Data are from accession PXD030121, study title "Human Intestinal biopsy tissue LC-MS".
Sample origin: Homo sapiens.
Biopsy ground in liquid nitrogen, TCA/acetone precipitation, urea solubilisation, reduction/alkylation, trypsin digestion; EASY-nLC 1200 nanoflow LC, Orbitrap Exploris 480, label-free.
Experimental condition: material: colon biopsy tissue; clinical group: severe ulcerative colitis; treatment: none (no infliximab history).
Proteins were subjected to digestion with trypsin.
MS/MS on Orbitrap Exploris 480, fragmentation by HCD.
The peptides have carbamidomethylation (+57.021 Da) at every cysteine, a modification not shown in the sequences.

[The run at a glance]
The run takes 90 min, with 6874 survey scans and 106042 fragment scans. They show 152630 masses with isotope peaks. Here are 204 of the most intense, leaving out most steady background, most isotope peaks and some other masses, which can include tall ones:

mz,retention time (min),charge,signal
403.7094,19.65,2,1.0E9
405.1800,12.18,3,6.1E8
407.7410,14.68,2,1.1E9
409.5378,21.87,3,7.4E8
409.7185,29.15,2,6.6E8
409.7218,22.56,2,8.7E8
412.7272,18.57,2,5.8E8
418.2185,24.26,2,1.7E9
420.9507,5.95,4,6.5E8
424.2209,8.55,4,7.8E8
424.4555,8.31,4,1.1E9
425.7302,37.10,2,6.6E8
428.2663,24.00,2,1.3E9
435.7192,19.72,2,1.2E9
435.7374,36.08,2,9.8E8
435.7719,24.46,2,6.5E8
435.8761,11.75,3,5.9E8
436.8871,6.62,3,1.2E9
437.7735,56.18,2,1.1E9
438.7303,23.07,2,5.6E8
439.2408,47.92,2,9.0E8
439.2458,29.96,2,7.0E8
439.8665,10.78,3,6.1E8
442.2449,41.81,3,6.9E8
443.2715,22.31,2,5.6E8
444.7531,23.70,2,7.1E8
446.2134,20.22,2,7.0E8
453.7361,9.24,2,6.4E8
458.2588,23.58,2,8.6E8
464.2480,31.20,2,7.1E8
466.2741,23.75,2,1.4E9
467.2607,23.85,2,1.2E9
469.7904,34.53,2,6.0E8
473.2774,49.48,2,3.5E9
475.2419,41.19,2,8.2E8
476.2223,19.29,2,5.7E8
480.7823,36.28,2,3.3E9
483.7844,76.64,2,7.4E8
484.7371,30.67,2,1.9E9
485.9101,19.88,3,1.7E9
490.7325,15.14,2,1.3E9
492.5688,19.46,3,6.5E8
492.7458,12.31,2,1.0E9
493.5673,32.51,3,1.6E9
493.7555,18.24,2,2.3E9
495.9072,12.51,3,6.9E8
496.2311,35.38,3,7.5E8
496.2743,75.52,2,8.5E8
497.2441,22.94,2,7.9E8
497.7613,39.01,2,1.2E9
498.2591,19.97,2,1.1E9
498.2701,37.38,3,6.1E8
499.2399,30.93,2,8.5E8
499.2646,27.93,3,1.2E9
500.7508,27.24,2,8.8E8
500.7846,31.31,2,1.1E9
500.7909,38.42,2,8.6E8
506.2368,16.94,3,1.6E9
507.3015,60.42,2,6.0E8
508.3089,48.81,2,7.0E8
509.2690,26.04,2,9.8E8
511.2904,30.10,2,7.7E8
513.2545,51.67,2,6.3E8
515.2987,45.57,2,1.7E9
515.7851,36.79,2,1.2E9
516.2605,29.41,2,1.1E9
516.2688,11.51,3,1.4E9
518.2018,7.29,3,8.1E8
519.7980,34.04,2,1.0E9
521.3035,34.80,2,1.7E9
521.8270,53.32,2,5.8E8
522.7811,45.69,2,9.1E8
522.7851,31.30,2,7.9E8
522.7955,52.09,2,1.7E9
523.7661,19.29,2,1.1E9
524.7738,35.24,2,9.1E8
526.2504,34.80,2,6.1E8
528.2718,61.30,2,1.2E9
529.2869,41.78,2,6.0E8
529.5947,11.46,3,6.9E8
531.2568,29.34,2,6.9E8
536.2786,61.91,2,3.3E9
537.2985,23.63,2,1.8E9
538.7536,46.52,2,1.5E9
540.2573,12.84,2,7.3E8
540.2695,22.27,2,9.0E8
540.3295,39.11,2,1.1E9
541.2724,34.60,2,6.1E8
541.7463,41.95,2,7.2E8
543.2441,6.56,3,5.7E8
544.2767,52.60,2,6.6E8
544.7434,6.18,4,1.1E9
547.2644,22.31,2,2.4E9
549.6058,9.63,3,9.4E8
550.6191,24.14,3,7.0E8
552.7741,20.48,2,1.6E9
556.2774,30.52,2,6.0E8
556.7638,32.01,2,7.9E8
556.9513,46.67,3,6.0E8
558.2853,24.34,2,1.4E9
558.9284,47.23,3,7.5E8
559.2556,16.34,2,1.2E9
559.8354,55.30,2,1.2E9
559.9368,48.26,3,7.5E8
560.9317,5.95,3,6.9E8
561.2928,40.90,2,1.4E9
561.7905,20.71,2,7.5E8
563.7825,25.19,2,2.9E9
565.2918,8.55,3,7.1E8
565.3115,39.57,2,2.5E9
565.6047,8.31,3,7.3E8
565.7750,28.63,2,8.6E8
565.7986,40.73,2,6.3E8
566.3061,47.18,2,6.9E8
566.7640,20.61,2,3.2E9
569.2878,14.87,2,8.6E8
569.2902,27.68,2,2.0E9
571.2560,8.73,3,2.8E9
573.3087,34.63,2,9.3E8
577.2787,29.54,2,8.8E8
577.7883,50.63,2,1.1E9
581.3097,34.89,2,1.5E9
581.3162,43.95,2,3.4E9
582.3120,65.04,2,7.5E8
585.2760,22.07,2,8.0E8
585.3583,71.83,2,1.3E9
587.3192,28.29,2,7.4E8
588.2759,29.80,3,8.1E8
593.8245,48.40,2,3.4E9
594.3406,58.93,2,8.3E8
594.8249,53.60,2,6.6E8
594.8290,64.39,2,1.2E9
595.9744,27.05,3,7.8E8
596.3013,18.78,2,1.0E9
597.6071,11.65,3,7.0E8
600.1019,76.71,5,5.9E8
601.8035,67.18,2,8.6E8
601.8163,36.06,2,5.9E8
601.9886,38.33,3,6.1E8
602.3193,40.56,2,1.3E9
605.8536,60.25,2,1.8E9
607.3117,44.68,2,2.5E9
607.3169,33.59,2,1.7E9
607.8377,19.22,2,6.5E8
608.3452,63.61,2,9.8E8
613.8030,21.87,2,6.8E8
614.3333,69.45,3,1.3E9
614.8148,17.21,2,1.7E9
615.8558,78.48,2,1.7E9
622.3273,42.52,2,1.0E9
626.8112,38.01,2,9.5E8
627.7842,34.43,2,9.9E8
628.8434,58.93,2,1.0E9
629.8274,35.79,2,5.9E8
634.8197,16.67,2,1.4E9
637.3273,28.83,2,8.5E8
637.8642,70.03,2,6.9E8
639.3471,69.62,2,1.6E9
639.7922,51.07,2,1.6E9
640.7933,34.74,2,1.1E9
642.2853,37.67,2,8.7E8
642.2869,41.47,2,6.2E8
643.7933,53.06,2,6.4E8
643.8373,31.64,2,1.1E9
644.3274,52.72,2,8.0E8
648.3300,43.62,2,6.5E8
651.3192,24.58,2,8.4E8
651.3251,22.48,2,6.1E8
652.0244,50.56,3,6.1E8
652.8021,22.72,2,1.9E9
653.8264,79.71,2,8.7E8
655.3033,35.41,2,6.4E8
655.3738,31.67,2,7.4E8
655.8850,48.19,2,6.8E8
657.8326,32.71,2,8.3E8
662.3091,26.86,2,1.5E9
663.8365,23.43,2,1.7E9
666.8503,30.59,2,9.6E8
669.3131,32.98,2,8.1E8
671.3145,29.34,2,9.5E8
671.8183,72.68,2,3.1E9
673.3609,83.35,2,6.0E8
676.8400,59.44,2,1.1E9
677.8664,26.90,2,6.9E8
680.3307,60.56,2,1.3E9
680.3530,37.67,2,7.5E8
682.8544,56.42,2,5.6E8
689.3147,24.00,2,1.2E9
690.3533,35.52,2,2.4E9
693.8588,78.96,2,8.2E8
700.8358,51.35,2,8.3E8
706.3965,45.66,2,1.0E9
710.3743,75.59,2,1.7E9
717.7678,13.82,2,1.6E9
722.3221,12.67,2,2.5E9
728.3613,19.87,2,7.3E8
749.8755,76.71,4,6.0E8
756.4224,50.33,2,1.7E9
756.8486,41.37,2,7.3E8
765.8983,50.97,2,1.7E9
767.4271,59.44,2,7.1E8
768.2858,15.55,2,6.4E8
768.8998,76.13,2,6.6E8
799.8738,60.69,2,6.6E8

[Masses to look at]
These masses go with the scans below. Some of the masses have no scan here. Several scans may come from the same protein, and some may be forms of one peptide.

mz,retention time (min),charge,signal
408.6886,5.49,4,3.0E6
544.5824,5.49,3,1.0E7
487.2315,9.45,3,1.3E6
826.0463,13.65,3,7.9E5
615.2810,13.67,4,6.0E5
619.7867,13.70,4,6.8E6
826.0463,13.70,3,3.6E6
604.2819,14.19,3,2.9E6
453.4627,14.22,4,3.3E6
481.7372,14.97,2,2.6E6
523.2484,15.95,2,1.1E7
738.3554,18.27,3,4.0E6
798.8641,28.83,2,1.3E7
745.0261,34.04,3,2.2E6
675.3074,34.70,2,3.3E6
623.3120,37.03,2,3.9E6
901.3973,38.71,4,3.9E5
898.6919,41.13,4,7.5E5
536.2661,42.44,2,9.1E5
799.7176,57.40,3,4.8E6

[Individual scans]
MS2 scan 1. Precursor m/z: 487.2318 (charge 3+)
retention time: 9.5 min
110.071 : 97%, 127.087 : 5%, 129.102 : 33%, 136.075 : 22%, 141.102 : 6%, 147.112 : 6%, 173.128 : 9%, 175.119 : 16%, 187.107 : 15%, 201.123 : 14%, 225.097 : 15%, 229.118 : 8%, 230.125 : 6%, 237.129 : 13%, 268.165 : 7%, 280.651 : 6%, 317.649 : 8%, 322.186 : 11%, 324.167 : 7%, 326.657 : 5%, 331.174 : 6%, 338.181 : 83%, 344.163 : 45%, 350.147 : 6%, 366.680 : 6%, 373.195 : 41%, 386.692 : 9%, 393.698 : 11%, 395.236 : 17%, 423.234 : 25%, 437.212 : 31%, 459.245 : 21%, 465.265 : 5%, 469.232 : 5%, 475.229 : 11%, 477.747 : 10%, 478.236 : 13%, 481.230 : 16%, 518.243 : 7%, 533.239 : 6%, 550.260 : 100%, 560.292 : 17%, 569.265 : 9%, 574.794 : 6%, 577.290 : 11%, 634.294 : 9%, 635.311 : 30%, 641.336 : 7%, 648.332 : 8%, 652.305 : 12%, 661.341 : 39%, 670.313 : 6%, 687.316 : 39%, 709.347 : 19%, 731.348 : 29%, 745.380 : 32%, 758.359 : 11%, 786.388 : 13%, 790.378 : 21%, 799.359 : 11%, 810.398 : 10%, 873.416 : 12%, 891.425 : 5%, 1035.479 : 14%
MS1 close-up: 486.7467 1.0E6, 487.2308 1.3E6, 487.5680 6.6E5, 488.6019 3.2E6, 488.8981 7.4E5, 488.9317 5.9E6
Marked peaks: 110.071 is imm(H), 661.341 is y5+, 437.212 is y7-H2O++, 790.378 is y6+, 459.245 is y3+, 560.292 is y4+, 481.230 is p-H2O+++, 175.119 is y1+, 225.097 is b2+, 1035.479 is y9+, 652.305 is b7-H2O+, 873.416 is y7-H2O+, 799.359 is b8+, 322.186 is y2+, 569.265 is b6+, 386.692 is y6-H2O++, 634.294 is b12-H2O++, 518.243 is y9++, 670.313 is b7+, 280.651 is y4++, 331.174 is y5++, 230.125 is y3++, 574.794 is y10++, 891.425 is y7+, 326.657 is b7-H2O++
Possible identities:
- HSSLGSTETTHFR - 0.99

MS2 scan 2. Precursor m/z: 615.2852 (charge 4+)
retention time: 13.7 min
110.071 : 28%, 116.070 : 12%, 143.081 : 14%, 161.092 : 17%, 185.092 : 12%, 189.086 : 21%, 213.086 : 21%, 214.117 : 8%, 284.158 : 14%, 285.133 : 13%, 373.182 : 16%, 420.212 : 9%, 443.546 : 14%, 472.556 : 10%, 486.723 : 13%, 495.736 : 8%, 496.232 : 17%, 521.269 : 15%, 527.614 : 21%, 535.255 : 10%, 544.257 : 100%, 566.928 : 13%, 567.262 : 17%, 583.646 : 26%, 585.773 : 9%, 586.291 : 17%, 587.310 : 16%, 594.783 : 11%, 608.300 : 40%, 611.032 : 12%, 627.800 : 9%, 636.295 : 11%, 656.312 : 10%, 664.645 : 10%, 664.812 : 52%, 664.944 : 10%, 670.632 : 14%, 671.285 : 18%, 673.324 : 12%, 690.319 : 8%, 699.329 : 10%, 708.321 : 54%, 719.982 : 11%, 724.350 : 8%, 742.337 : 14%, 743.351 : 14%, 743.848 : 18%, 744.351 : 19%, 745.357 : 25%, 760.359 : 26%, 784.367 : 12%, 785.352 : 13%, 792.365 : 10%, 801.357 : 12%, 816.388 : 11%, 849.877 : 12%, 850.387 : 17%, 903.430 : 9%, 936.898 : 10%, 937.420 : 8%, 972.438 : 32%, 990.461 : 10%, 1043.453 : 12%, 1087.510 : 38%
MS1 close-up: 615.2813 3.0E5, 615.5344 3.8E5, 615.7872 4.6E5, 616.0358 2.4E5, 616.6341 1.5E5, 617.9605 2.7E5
Marked peaks: 544.257 is y11++, 708.321 is y15++, 664.812 is y14++, 608.300 is y6+, 1087.510 is y11+, 972.438 is b9+, 110.071 is imm(H), 760.359 is b7+, 745.357 is y7+, 213.086 is int PD, 189.086 is b2+, 744.351 is y16++ M+1, 743.848 is y16++, 567.262 is y18+++ M+1, 496.232 is y16+++, 161.092 is a2+, 586.291 is b5+, 373.182 is y7++, 521.269 is y5+, 670.632 is y21+++, 443.546 is y14+++, 284.158 is b3-H2O+, 486.723 is b9++, 285.133 is int FH, 566.928 is y18+++, 673.324 is b6+, 801.357 is y17++, 611.032 is p-NH3++++, 849.877 is y18++, 185.092 is int SP, 816.388 is y8+, 636.295 is y13++, 594.783 is y12++, 990.461 is y10+, 472.556 is y15+++, 535.255 is y11-H2O++, 656.312 is y14-NH3++, 699.329 is y15-H2O++, 792.365 is y17-H2O++, 420.212 is y4+, 585.773 is y12-H2O++, 903.430 is y9+, 627.800 is y13-NH3++, 495.736 is y10++
Possible identities:
- STIFHSSPDASGT[-18.0106]TPSSAHSTTSGR - 0.55
- STIFHSSPDASGTT[-18.0106]PSSAHSTTSGR - 0.30
Too few site-determining ions to place the modification firmly.

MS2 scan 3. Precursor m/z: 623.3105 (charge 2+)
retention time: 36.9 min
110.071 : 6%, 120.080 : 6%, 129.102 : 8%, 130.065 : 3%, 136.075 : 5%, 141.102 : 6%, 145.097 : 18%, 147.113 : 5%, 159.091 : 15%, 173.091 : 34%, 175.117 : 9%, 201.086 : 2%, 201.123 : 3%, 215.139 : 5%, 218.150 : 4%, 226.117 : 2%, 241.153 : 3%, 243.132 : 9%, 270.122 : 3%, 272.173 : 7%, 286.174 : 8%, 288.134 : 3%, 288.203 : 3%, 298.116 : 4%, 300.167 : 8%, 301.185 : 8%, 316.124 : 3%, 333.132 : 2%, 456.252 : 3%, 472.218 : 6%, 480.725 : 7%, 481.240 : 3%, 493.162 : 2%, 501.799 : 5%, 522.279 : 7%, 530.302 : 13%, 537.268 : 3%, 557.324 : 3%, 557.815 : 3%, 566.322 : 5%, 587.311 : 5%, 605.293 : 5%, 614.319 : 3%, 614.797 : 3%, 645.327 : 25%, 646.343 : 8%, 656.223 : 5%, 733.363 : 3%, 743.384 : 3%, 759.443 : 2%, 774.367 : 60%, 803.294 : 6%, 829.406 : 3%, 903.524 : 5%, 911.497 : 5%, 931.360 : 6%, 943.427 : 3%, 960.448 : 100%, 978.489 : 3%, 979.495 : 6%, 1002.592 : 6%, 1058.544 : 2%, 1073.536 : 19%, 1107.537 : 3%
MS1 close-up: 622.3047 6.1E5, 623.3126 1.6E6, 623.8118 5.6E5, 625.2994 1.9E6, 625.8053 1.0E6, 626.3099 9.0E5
Marked peaks: 960.448 is y7+, 774.367 is y6+, 173.091 is b2+, 645.327 is y5+, 1073.536 is y8+, 145.097 is a2+, 159.091 is imm(W), 530.302 is y4+, 175.117 is y1+, 286.174 is b3+, 300.167 is int IW, 480.725 is y7++, 272.173 is int IW-CO, 472.218 is y7-NH3++, 298.116 is int WE-H2O, 288.203 is y2+, 537.268 is y8++, 943.427 is y7-NH3+, 288.134 is int WE-CO, 316.124 is int WE, 614.797 is p-NH3++
Possible identities:
- TAIWEDQNLR - 0.99

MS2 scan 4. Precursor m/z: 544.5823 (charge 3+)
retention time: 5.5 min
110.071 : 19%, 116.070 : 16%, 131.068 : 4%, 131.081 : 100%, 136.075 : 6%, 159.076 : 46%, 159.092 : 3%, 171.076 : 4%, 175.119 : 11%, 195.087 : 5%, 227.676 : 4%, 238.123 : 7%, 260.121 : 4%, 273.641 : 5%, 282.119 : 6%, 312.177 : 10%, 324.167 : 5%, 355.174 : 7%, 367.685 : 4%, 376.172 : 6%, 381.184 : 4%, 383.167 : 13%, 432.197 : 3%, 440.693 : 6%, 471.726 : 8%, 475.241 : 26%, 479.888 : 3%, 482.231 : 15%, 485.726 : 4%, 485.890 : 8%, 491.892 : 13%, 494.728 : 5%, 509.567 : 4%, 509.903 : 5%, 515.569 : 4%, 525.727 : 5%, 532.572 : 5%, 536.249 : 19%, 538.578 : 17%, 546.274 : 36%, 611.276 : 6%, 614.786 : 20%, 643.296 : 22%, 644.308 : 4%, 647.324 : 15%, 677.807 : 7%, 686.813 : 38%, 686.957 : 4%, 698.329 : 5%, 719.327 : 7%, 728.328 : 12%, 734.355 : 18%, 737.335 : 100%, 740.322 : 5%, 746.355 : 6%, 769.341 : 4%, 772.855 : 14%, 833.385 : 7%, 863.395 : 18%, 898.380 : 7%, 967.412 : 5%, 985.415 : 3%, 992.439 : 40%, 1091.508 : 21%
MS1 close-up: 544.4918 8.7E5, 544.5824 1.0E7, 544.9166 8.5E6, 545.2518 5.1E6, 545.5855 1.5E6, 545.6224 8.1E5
Marked peaks: 737.335 is y13++, 131.081 is a2+, 159.076 is b2+, 992.439 is y8+, 686.813 is y12++, 546.274 is y4+, 475.241 is y3+, 643.296 is y11++, 1091.508 is y9+, 614.786 is y10++, 110.071 is imm(H), 734.355 is y6+, 863.395 is y7+, 538.578 is p-H2O+++, 647.324 is y5+, 772.855 is y14++, 491.892 is y13+++, 383.167 is int TSGH, 728.328 is y13-H2O++, 175.119 is y1+, 312.177 is y2+, 238.123 is y3++, 898.380 is b9+, 677.807 is y12-H2O++, 136.075 is imm(Y), 440.693 is b9-H2O++, 282.119 is int SGH, 376.172 is b8-H2O++, 273.641 is y4++, 967.412 is b10-H2O+, 195.087 is int GH, 324.167 is y5++, 260.121 is b3+, 367.685 is y6++, 381.184 is int SGHV, 515.569 is y14+++, 769.341 is b8+, 985.415 is b10+, 432.197 is y7++
Possible identities:
- SATSGHVEESTAYHR - 0.99

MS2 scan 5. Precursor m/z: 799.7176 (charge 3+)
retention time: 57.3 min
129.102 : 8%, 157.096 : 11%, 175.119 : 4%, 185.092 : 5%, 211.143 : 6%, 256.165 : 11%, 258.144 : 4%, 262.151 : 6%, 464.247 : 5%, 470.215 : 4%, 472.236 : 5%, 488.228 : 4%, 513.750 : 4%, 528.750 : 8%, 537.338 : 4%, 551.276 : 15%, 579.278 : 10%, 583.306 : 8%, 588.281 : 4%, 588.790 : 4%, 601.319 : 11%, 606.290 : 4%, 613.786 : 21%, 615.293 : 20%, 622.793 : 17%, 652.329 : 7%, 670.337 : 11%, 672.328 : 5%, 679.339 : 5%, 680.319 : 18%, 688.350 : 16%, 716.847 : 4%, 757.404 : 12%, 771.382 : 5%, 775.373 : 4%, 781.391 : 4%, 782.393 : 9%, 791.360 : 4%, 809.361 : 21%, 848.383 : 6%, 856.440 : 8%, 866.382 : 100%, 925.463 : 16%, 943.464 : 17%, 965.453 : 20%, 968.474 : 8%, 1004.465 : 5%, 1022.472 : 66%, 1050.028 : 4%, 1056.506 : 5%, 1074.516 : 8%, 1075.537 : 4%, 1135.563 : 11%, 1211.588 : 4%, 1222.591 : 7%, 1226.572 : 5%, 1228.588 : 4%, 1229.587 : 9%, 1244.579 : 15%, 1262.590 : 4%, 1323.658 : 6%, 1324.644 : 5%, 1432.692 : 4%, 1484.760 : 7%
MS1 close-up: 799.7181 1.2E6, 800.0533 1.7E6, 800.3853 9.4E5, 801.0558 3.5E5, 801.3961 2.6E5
Marked peaks: 866.382 is y8+, 1022.472 is y10+, 809.361 is y7+, 965.453 is y9+, 680.319 is y6+, 943.464 is b10+, 688.350 is b7+, 925.463 is b10-H2O+, 1244.579 is b13-H2O+, 551.276 is y5+, 601.319 is b6+, 670.337 is b7-H2O+, 1135.563 is y11+, 157.096 is a2+, 1074.516 is b11+, 583.306 is b6-H2O+, 856.440 is b9+, 1222.591 is y12+, 848.383 is y8-H2O+, 262.151 is y2+, 464.247 is y4+, 1056.506 is y21++, 185.092 is b2+, 1004.465 is y10-H2O+, 488.228 is b5+, 1262.590 is b13+, 1432.692 is b15+, 791.360 is y7-H2O+, 175.119 is y1+, 258.144 is a3+
Possible identities:
- SPTTTLSPASMTSLGVGEESTTSR - 0.98

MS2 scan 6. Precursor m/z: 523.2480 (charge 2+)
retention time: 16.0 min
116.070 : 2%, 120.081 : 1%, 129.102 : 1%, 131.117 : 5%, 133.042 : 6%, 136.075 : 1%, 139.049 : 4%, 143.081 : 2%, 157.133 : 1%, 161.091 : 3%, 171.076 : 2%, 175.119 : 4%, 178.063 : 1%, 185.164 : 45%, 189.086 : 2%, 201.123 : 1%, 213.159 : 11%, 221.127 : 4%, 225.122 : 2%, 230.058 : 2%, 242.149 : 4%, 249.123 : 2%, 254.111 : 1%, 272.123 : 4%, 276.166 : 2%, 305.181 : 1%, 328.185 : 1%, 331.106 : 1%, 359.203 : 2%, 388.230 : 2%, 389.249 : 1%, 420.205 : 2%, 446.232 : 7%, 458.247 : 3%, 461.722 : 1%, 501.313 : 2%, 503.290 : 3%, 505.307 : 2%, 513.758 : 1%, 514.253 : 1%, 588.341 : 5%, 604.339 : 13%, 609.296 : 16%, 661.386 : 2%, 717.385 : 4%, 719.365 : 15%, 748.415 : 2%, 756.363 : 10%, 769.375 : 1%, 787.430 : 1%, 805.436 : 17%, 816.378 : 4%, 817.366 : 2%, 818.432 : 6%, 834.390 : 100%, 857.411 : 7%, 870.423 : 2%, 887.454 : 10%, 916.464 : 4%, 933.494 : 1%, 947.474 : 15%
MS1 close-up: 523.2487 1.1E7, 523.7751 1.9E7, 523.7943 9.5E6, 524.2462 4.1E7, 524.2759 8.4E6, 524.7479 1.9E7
Marked peaks: 609.296 is y5+, 756.363 is y6+, 446.232 is y4+, 857.411 is y7+, 272.123 is b3-H2O+, 175.119 is y1+, 161.091 is a2+, 189.086 is b2+, 171.076 is b2-H2O+, 420.205 is y7-H2O++, 359.203 is y3+, 136.075 is imm(Y), 120.081 is imm(F)
Possible identities:
- STTFYSSPR - 0.99
Probably co-isolated: VIDDTNITR [z=2] - 213.159 is b2+, 276.166 is y2+, 328.185 is b3+, 389.249 is y3+, 503.290 is y4+, 604.339 is y5+, 719.365 is y6+, 834.390 is y7+, 947.474 is y8+

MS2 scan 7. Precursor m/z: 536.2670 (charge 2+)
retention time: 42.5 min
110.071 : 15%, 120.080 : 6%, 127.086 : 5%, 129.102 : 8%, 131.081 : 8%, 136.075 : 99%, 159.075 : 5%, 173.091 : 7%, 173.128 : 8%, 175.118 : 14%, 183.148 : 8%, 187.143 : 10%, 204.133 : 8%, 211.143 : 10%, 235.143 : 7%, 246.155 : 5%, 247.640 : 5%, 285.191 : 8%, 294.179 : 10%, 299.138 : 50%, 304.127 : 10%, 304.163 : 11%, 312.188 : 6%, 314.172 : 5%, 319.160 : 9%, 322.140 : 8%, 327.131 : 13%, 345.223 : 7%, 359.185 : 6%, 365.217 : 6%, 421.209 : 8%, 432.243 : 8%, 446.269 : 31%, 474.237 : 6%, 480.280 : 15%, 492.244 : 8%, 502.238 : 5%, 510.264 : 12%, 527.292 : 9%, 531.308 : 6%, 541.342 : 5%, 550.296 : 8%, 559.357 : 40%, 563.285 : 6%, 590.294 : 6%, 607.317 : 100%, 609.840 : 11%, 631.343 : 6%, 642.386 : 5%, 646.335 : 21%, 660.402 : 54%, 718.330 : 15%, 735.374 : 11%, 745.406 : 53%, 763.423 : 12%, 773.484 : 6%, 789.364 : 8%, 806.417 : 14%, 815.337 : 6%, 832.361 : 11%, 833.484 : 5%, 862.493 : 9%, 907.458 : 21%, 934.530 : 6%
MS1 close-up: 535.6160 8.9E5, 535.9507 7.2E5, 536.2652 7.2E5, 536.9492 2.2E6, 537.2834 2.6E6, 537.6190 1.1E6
Marked peaks: 136.075 is imm(Y), 745.406 is y7+, 299.138 is a2+, 646.335 is y6+, 327.131 is b2+, 735.374 is b6-H2O+, 319.160 is y3+, 129.102 is y1-H2O+, 432.243 is y4+, 204.133 is y2+, 531.308 is y5+, 314.172 is int VDV
Possible identities:
- YYVDVLDGK - 0.99

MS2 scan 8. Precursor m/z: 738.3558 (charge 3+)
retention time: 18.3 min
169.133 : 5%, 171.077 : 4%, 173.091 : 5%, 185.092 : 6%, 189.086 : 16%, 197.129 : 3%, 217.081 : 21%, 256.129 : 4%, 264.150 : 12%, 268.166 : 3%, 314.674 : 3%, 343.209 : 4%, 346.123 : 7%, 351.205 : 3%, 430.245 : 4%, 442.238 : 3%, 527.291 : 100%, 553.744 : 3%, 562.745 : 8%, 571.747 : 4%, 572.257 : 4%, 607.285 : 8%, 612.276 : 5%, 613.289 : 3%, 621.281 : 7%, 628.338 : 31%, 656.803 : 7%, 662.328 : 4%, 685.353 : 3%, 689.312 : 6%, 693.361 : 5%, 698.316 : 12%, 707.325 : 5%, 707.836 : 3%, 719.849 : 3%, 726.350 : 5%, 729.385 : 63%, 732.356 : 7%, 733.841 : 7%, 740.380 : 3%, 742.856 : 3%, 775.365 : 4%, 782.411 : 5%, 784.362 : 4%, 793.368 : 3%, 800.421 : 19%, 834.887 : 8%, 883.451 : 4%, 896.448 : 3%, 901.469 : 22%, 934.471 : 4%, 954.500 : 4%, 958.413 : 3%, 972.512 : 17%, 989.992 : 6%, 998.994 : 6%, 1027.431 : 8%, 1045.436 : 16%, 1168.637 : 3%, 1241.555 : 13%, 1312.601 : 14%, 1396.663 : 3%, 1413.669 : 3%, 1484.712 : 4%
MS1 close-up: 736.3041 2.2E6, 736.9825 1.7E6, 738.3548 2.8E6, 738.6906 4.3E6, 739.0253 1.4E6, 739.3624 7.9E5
Marked peaks: 527.291 is y5+, 729.385 is y7+, 628.338 is y6+, 901.469 is y9+, 217.081 is b2+, 800.421 is y8+, 972.512 is y10+, 1045.436 is b10+, 189.086 is a2+, 1312.601 is b13+, 1241.555 is b12+, 264.150 is y5++, 698.316 is b14-H2O++, 1027.431 is b10-H2O+, 834.887 is b17-H2O++, 562.745 is b11-H2O++, 346.123 is b3+, 621.281 is b12++, 733.841 is b15-H2O++, 732.356 is p-H2O+++, 656.803 is b13++, 998.994 is y20++, 989.992 is y20-H2O++, 185.092 is int SP, 707.325 is b14++, 782.411 is y8-H2O+, 173.091 is int AT, 612.276 is b12-H2O++, 169.133 is int PV-CO, 883.451 is y9-H2O+, 954.500 is y10-H2O+, 571.747 is b11++, 784.362 is b16-H2O++, 934.471 is y19++, 343.209 is y3+, 256.129 is int SPA, 430.245 is y4+, 1484.712 is b15+, 1168.637 is y12+, 1413.669 is b14+, 742.856 is b15++, 268.166 is int PVA, 314.674 is y6++, 958.413 is b9+, 442.238 is y9-H2O++, 793.368 is b16++, 197.129 is int PV, 740.380 is y15++
Possible identities:
- SEESTTVHSSPVATATTPSPAR - 0.99

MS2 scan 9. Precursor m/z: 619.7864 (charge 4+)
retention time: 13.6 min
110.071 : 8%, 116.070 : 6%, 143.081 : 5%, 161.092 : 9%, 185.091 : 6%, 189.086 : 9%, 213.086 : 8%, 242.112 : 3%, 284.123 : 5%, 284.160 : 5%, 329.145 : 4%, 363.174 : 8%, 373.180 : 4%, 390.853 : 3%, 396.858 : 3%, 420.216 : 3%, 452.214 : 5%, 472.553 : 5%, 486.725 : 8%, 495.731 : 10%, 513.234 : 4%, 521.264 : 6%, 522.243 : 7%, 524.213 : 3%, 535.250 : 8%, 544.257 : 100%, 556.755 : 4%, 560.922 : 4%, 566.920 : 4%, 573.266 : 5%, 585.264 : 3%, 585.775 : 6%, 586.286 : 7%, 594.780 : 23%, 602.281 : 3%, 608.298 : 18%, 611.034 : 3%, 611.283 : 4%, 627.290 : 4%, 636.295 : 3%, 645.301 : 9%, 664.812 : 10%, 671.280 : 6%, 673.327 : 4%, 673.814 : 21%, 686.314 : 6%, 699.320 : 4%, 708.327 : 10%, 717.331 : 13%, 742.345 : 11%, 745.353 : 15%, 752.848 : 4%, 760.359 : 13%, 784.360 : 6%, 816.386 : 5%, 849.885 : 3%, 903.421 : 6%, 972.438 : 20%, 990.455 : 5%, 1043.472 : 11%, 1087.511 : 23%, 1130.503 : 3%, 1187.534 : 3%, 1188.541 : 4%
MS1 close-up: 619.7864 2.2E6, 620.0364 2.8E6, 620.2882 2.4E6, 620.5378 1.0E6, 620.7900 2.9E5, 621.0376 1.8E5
Marked peaks: 544.257 is y11++, 1087.511 is y11+, 594.780 is y12++, 673.814 is y14++, 972.438 is b9+, 608.298 is y6+, 745.353 is y7+, 760.359 is b7+, 717.331 is y15++, 1043.472 is b10+, 742.345 is b7-H2O+, 664.812 is y14-H2O++, 708.327 is y15-H2O++, 495.731 is y10++, 645.301 is y13++, 189.086 is b2+, 161.092 is a2+, 535.250 is y11-H2O++, 363.174 is y11+++, 213.086 is int PD, 486.725 is b9++, 110.071 is imm(H), 522.243 is b10++, 521.264 is y5+, 185.091 is int SP, 585.775 is y12-H2O++, 686.314 is b21+++, 903.421 is y9+, 452.214 is y9++, 284.160 is b3-H2O+, 816.386 is y8+, 990.455 is y10+, 284.123 is int PDA, 373.180 is y7++, 673.327 is b6+, 513.234 is b10-H2O++, 752.848 is y16++, 1188.541 is b12+ M+1, 556.755 is b11-H2O++, 420.216 is y4+, 396.858 is y12+++, 849.885 is y18-H2O++, 1187.534 is b12+, 1130.503 is b11+, 585.264 is b12-H2O++, 636.295 is y13-H2O++
Possible identities:
- STIFHSSPDASGTTPSSAHSTTSGR - 0.99

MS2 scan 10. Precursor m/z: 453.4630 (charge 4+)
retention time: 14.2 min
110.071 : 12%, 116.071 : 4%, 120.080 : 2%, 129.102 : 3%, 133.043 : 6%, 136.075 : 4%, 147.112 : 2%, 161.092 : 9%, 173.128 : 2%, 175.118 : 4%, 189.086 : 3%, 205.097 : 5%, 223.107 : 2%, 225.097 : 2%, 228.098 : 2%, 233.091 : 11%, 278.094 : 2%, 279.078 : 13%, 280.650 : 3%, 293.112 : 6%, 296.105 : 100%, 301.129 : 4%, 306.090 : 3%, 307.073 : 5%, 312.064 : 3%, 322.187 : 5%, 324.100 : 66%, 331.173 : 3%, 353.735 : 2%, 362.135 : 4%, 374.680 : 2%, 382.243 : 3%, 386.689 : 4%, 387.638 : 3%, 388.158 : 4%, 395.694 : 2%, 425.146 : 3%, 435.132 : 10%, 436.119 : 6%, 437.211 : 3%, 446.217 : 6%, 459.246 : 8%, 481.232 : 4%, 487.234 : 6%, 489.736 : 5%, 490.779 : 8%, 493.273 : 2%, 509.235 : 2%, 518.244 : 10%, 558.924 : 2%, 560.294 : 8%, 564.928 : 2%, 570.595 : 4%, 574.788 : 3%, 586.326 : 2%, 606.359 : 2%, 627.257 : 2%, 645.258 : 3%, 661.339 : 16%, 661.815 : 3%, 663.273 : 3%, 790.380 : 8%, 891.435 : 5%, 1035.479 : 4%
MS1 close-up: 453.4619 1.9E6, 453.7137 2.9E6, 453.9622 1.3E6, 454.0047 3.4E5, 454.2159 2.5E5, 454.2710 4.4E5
Compared with scan 1, the neutral mass is about 351.15 Da heavier. Recurring here: that scan's y4++, y5+, y5++, y6+, y7+, y9+, y9++ and y10++.
Marked peaks: 661.339 is y5+, 110.071 is imm(H), 518.244 is y9++, 161.092 is a2+, 790.380 is y6+, 560.294 is y4+, 459.246 is y3+, 446.217 is y7++, 487.234 is y13+++, 322.187 is y2+, 891.435 is y7+, 489.736 is y8++, 175.118 is y1+, 1035.479 is y9+, 136.075 is imm(Y), 570.595 is y15+++, 386.689 is y6-H2O++, 388.158 is int SYH, 331.173 is y5++, 645.258 is b6-H2O+, 661.815 is y12++, 437.211 is y7-H2O++, 189.086 is b2+, 663.273 is b6+, 280.650 is y4++, 574.788 is y10++, 395.694 is y6++, 120.080 is imm(F), 509.235 is y9-H2O++
Possible identities:
- TSYHSSLGSTETTHFR - 0.99

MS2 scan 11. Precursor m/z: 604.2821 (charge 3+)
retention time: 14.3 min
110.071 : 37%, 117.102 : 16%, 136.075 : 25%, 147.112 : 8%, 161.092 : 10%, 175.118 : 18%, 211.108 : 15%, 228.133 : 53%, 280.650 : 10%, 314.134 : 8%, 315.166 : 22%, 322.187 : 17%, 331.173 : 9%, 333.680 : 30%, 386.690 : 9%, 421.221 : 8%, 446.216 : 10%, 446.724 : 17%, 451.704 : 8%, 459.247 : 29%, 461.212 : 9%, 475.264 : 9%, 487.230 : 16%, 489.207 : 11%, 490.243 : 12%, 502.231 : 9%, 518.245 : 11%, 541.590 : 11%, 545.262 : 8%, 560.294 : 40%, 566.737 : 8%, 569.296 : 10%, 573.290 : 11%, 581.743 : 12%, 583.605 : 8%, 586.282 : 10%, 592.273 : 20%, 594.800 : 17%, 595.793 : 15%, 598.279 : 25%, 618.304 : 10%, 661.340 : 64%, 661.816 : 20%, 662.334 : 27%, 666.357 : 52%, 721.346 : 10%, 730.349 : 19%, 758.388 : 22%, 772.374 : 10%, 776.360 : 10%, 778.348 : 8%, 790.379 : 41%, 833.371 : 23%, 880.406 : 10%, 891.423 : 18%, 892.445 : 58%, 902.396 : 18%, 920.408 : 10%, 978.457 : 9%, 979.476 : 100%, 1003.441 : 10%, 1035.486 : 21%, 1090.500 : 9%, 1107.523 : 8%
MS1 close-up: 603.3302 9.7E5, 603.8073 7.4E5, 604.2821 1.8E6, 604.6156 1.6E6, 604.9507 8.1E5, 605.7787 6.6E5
Same neutral mass as scan 10, in a different charge state and at about the same time. The peaks in common include that scan's y5+, y5++, y6+, y7+, y7++, y9+, y9++ and y12++.
Marked peaks: 661.340 is y5+, 790.379 is y6+, 560.294 is y4+, 110.071 is imm(H), 459.247 is y3+, 136.075 is imm(Y), 598.279 is p-H2O+++, 833.371 is b8+, 1035.486 is y9+, 661.816 is y12++, 730.349 is y13++, 891.423 is y7+, 902.396 is b9-H2O+, 175.118 is y1+, 322.187 is y2+, 487.230 is int TTHF, 541.590 is y14+++, 489.207 is b4+, 518.245 is y9++, 446.216 is y7++, 776.360 is b7+, 772.374 is y6-H2O+, 920.408 is b9+, 280.650 is y4++, 1003.441 is b10-H2O+, 161.092 is a2+, 721.346 is y13-H2O++, 618.304 is y11++, 331.173 is y5++, 461.212 is a4+, 978.457 is y8+, 502.231 is b10-H2O++, 386.690 is y6-H2O++, 451.704 is b9-H2O++
Possible identities:
- TSYHSSLGSTETTHFR - 0.99

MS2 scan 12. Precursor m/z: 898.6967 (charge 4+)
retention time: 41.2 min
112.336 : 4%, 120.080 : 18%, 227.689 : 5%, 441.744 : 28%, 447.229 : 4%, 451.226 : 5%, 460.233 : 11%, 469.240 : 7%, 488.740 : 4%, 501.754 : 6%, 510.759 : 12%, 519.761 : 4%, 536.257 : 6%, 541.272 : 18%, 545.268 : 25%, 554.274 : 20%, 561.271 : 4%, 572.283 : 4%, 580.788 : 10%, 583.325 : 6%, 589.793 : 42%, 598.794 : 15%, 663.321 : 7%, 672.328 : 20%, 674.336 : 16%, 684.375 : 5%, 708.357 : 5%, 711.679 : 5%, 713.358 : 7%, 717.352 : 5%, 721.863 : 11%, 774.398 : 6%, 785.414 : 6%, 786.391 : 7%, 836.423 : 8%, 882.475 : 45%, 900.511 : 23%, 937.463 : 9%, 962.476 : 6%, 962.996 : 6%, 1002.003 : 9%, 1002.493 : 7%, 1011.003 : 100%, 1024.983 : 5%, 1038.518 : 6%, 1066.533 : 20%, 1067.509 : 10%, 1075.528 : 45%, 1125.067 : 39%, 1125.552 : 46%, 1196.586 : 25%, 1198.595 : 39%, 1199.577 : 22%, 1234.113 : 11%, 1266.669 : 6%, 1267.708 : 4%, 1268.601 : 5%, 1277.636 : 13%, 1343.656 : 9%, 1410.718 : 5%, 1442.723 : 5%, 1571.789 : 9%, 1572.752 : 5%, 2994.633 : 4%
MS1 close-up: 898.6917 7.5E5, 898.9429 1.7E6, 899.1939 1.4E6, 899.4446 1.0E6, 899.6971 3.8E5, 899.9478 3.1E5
Marked peaks: 1011.003 is y20++, 1125.552 is b11+, 1075.528 is y21++, 882.475 is y8+, 589.793 is b12-H2O++, 1198.595 is y23++, 1125.067 is y22++, 441.744 is y8++, 1196.586 is b12+, 1066.533 is y21-H2O++, 672.328 is b13++, 554.274 is b11-H2O++, 120.080 is imm(F), 541.272 is b5+, 674.336 is y20+++, 598.794 is b12++, 1277.636 is y25++, 510.759 is b10-H2O++, 1234.113 is y24++, 721.863 is b14++, 460.233 is b9-H2O++, 1002.003 is y20-H2O++, 1343.656 is b13+, 937.463 is b9+, 836.423 is b8+, 663.321 is b13-H2O++, 713.358 is b14-NH3++, 469.240 is b9++, 1002.493 is y20-NH3++, 786.391 is b15++, 774.398 is y15++, 1038.518 is b10+, 1266.669 is y12+, 785.414 is y7+, 583.325 is y5+, 962.476 is y19++, 1442.723 is b14+, 717.352 is y21+++, 1410.718 is y14+, 684.375 is y6+, 519.761 is b10++
Possible identities:
- DTRPAPPTTTSAFVEPSTTSHGSPSSIPTTHISAR - 0.99

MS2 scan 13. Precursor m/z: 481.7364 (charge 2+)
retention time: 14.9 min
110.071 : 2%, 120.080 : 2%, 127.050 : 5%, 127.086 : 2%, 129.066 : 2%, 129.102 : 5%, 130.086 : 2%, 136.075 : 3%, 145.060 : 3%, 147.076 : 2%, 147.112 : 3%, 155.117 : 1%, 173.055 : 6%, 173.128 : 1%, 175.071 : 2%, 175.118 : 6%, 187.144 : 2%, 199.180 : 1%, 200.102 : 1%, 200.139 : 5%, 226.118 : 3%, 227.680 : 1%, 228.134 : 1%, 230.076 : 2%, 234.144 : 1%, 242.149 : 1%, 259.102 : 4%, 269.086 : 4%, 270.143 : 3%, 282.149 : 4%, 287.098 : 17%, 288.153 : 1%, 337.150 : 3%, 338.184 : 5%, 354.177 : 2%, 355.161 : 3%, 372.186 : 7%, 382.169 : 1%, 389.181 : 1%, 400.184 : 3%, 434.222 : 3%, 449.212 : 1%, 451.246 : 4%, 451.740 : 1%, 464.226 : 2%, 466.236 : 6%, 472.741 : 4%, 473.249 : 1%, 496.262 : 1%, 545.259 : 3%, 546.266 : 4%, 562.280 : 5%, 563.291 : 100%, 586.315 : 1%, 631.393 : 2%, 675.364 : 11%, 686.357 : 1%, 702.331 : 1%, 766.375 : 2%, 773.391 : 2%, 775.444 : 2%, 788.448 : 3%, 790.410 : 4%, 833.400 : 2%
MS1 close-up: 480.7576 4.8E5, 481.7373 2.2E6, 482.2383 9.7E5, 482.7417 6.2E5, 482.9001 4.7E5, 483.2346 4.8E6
Marked peaks: 563.291 is y4+, 287.098 is b3+, 372.186 is a4+, 173.055 is b2+, 466.236 is y3+, 175.118 is y1+, 338.184 is y2+, 200.139 is int NL-CO, 790.410 is y6+, 546.266 is y4-NH3+, 269.086 is b3-H2O+, 282.149 is y4++, 259.102 is a3+, 400.184 is b4+, 226.118 is int PQ, 145.060 is a2+, 136.075 is imm(Y), 230.076 is int DN, 773.391 is y6-NH3+, 228.134 is int NL, 449.212 is y3-NH3+, 382.169 is b4-H2O+, 389.181 is int PQY
Possible identities:
- GDNLPQYR - 0.99

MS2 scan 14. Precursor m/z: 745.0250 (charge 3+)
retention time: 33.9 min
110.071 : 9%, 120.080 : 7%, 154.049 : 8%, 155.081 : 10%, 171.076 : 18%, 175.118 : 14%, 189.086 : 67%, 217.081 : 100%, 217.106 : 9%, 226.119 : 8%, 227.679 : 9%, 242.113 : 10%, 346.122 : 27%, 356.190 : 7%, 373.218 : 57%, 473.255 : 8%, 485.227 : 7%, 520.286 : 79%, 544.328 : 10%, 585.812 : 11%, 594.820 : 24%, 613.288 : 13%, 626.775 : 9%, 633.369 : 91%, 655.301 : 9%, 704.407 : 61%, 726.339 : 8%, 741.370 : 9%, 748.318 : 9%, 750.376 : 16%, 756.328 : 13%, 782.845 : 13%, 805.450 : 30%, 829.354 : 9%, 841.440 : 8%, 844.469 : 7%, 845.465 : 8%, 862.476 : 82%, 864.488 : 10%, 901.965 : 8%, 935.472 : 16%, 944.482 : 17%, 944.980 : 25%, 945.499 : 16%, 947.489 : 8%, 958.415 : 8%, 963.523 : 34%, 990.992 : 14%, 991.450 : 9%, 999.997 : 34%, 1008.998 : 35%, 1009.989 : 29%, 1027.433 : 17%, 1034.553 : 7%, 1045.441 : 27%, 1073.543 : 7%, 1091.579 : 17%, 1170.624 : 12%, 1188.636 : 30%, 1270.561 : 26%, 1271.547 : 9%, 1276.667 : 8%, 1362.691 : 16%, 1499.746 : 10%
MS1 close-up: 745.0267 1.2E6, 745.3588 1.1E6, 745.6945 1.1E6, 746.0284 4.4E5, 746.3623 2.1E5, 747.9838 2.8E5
Marked peaks: 217.081 is b2+, 633.369 is y5+, 862.476 is y8+, 520.286 is y4+, 189.086 is a2+, 704.407 is y6+, 373.218 is y3+, 1008.998 is y20++, 999.997 is y20-H2O++, 963.523 is y9+, 1188.636 is y12+, 805.450 is y7+, 1045.441 is b10+, 346.122 is b3+, 1270.561 is b13+, 944.980 is y19++ M+1, 594.820 is y12++, 1027.433 is b10-H2O+, 1091.579 is y11+, 944.482 is y19++, 945.499 is y9-H2O+, 750.376 is y15++, 935.472 is y19-H2O++, 1362.691 is y14+, 175.118 is y1+, 756.328 is b16-H2O++, 1170.624 is y12-H2O+, 585.812 is y12-H2O++, 242.113 is int SPG, 155.081 is int PG, 1499.746 is y15+, 741.370 is y15-H2O++, 110.071 is imm(H), 626.775 is b13-H2O++, 845.465 is y8-H2O+ M+1, 226.119 is int PGA, 473.255 is y9-H2O++, 958.415 is b9+, 841.440 is y17-H2O++, 356.190 is y3-NH3+, 120.080 is imm(F), 844.469 is y8-H2O+, 1034.553 is y10+
Possible identities:
- SEESTTVHSSPGATGTALFPTR - 0.99

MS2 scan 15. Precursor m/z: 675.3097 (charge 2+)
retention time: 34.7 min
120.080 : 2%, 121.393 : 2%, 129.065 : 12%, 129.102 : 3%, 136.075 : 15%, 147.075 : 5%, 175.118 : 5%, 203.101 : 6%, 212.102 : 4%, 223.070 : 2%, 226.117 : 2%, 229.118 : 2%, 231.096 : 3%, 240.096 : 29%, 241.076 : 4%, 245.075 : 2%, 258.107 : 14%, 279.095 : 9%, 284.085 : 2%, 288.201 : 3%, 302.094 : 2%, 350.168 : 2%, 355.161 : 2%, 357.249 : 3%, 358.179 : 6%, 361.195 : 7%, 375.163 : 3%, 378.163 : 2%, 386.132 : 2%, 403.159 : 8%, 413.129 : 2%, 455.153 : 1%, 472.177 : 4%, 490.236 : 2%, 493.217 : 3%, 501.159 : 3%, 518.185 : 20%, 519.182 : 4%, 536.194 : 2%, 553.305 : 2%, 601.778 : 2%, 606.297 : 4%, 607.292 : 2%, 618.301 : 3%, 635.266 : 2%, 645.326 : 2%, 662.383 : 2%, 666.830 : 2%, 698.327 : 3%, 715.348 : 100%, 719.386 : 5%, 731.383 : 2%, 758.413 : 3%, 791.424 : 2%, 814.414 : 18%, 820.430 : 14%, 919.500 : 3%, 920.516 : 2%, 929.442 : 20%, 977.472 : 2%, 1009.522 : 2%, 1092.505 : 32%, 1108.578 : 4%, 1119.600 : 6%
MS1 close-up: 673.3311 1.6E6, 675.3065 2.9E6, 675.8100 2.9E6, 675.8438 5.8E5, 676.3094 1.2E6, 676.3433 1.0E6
Marked peaks: 715.348 is y5+, 1092.505 is y8+, 240.096 is b2-H2O+, 929.442 is y7+, 518.185 is b4-H2O+, 814.414 is y6+, 136.075 is imm(Y), 258.107 is b2+, 279.095 is int YD, 403.159 is b3-H2O+, 361.195 is y2+, 358.179 is y5++, 175.118 is y1+, 698.327 is y5-NH3+, 618.301 is y4+, 355.161 is int PQE, 490.236 is y3+, 601.778 is y9-H2O++, 226.117 is int PQ, 635.266 is b5+, 536.194 is b4+, 378.163 is int YDV
Possible identities:
- EQYDVPQEWR - 0.99

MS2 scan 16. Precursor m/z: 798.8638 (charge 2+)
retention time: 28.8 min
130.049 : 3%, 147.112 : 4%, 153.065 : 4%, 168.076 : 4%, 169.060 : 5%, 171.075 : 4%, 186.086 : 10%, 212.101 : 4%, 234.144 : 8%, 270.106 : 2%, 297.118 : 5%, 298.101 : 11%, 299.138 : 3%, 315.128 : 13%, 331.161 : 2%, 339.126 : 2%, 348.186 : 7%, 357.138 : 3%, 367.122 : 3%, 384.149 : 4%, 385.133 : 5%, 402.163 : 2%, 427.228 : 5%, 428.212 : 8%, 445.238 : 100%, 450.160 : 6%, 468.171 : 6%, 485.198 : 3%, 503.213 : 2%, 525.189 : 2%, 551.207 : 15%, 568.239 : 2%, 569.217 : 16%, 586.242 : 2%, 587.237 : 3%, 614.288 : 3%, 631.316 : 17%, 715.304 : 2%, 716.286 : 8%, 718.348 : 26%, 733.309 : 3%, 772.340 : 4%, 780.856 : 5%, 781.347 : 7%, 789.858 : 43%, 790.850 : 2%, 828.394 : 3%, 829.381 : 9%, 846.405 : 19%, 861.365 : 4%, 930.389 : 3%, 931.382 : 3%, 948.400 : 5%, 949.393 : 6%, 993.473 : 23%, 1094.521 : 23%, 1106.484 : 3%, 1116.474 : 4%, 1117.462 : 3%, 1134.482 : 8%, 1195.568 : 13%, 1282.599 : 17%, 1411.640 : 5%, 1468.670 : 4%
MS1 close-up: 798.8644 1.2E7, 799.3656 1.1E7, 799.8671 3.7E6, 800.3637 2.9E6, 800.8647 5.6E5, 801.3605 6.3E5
Marked peaks: 445.238 is y4+, 789.858 is p-H2O++, 718.348 is y6+, 1094.521 is y9+, 993.473 is y8+, 846.405 is y7+, 631.316 is y5+, 1282.599 is y11+, 315.128 is b3+, 1195.568 is y10+, 298.101 is b3-NH3+, 186.086 is b2+, 829.381 is y7-NH3+, 428.212 is y4-NH3+, 234.144 is y2+, 1134.482 is b10-H2O+, 348.186 is y3+, 949.393 is b9-NH3+, 427.228 is y4-H2O+, 1411.640 is y12+, 948.400 is b9-H2O+, 297.118 is b3-H2O+, 385.133 is b4-NH3+, 169.060 is b2-NH3+, 1468.670 is y13+, 384.149 is b4-H2O+, 212.101 is int PN, 861.365 is b8-H2O+, 147.112 is y1+, 168.076 is b2-H2O+, 614.288 is y5-NH3+, 828.394 is y7-H2O+, 485.198 is b5-H2O+, 733.309 is b7-H2O+, 586.242 is b6-H2O+, 331.161 is y3-NH3+, 402.163 is b4+
Possible identities:
- QGESTTFQSWPNSK - 0.99

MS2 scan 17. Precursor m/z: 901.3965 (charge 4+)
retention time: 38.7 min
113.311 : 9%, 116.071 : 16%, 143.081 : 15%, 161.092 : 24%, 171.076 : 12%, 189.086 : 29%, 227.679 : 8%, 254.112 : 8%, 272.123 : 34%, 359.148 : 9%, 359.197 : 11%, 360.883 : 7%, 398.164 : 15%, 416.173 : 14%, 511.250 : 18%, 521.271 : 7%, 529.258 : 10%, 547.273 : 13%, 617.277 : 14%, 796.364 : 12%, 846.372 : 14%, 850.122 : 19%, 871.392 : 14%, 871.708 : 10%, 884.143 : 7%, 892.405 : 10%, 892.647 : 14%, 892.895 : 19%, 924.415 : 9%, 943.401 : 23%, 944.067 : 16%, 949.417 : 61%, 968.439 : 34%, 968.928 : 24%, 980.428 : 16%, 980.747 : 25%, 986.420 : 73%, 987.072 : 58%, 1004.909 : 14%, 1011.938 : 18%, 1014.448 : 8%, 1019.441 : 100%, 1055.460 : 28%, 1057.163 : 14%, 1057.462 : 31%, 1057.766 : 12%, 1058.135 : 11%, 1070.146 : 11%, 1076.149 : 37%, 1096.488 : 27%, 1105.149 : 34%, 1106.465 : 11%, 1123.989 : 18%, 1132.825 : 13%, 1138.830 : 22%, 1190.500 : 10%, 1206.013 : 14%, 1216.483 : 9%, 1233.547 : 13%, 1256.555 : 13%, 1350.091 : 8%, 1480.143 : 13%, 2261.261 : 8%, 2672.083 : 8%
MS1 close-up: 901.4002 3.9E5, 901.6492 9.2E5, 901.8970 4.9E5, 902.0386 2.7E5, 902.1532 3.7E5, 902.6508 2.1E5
Marked peaks: 1019.441 is y28+++, 986.420 is y27+++, 949.417 is y9+, 1076.149 is y30+++, 968.439 is y18++, 1105.149 is y31+++, 272.123 is b3-H2O+, 189.086 is b2+, 1055.460 is y20++, 1096.488 is y10+, 161.092 is a2+, 943.401 is y26+++, 1138.830 is y32+++, 1123.989 is y21++, 1011.938 is y19++, 416.173 is b5-H2O+, 617.277 is y11++, 871.392 is y24+++, 547.273 is b6+, 1233.547 is y11+, 171.076 is b2-H2O+, 529.258 is b6-H2O+, 1350.091 is y25++, 521.271 is y5+
Possible identities:
- STTSGLVEESTTYHSSPGSTQTMHFPESDTTSGR - 0.90

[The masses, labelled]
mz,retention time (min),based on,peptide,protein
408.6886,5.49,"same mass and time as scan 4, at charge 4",SATSGHVEESTAYHR,MUC12
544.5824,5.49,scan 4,SATSGHVEESTAYHR,MUC12
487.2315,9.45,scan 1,HSSLGSTETTHFR,MUC12
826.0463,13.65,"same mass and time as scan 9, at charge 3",STIFHSSPDASGTTPSSAHSTTSGR,MUC12
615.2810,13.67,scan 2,STIFHSSPDASGT[-18.0106]TPSSAHSTTSGR (site uncertain),MUC12
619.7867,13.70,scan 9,STIFHSSPDASGTTPSSAHSTTSGR,MUC12
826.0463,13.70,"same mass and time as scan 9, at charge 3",STIFHSSPDASGTTPSSAHSTTSGR,MUC12
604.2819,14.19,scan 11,TSYHSSLGSTETTHFR,MUC12
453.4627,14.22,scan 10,TSYHSSLGSTETTHFR,MUC12
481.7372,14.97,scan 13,GDNLPQYR,MUC12
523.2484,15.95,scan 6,STTFYSSPR,MUC12
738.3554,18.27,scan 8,SEESTTVHSSPVATATTPSPAR,MUC12
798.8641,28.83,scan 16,QGESTTFQSWPNSK,MUC12
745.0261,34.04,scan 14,SEESTTVHSSPGATGTALFPTR,MUC12
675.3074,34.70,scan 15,EQYDVPQEWR,MUC12
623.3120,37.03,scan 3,TAIWEDQNLR,MUC12
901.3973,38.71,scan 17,STTSGLVEESTTYHSSPGSTQTMHFPESDTTSGR,MUC12
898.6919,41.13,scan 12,DTRPAPPTTTSAFVEPSTTSHGSPSSIPTTHISAR,MUC12
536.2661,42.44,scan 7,YYVDVLDGK,MUC12
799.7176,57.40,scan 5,SPTTTLSPASMTSLGVGEESTTSR,MUC12

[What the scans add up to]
- Scans 1, 2, 3, 4, 5, 6, 7, 8, 9, 10, 11, 12, 13, 14, 15, 16 and 17: 15 peptides of Mucin-12 (MUC12, Q9UKN1). These scans cover residues 280-288, 492-506, 553-568, 785-853, 1189-1213, 1253-1276, 1632-1653, 1881-1902, 3383-3396, 5212-5219, 5316-5324, 5411-5420 and 5431-5440 of its 5478 residues.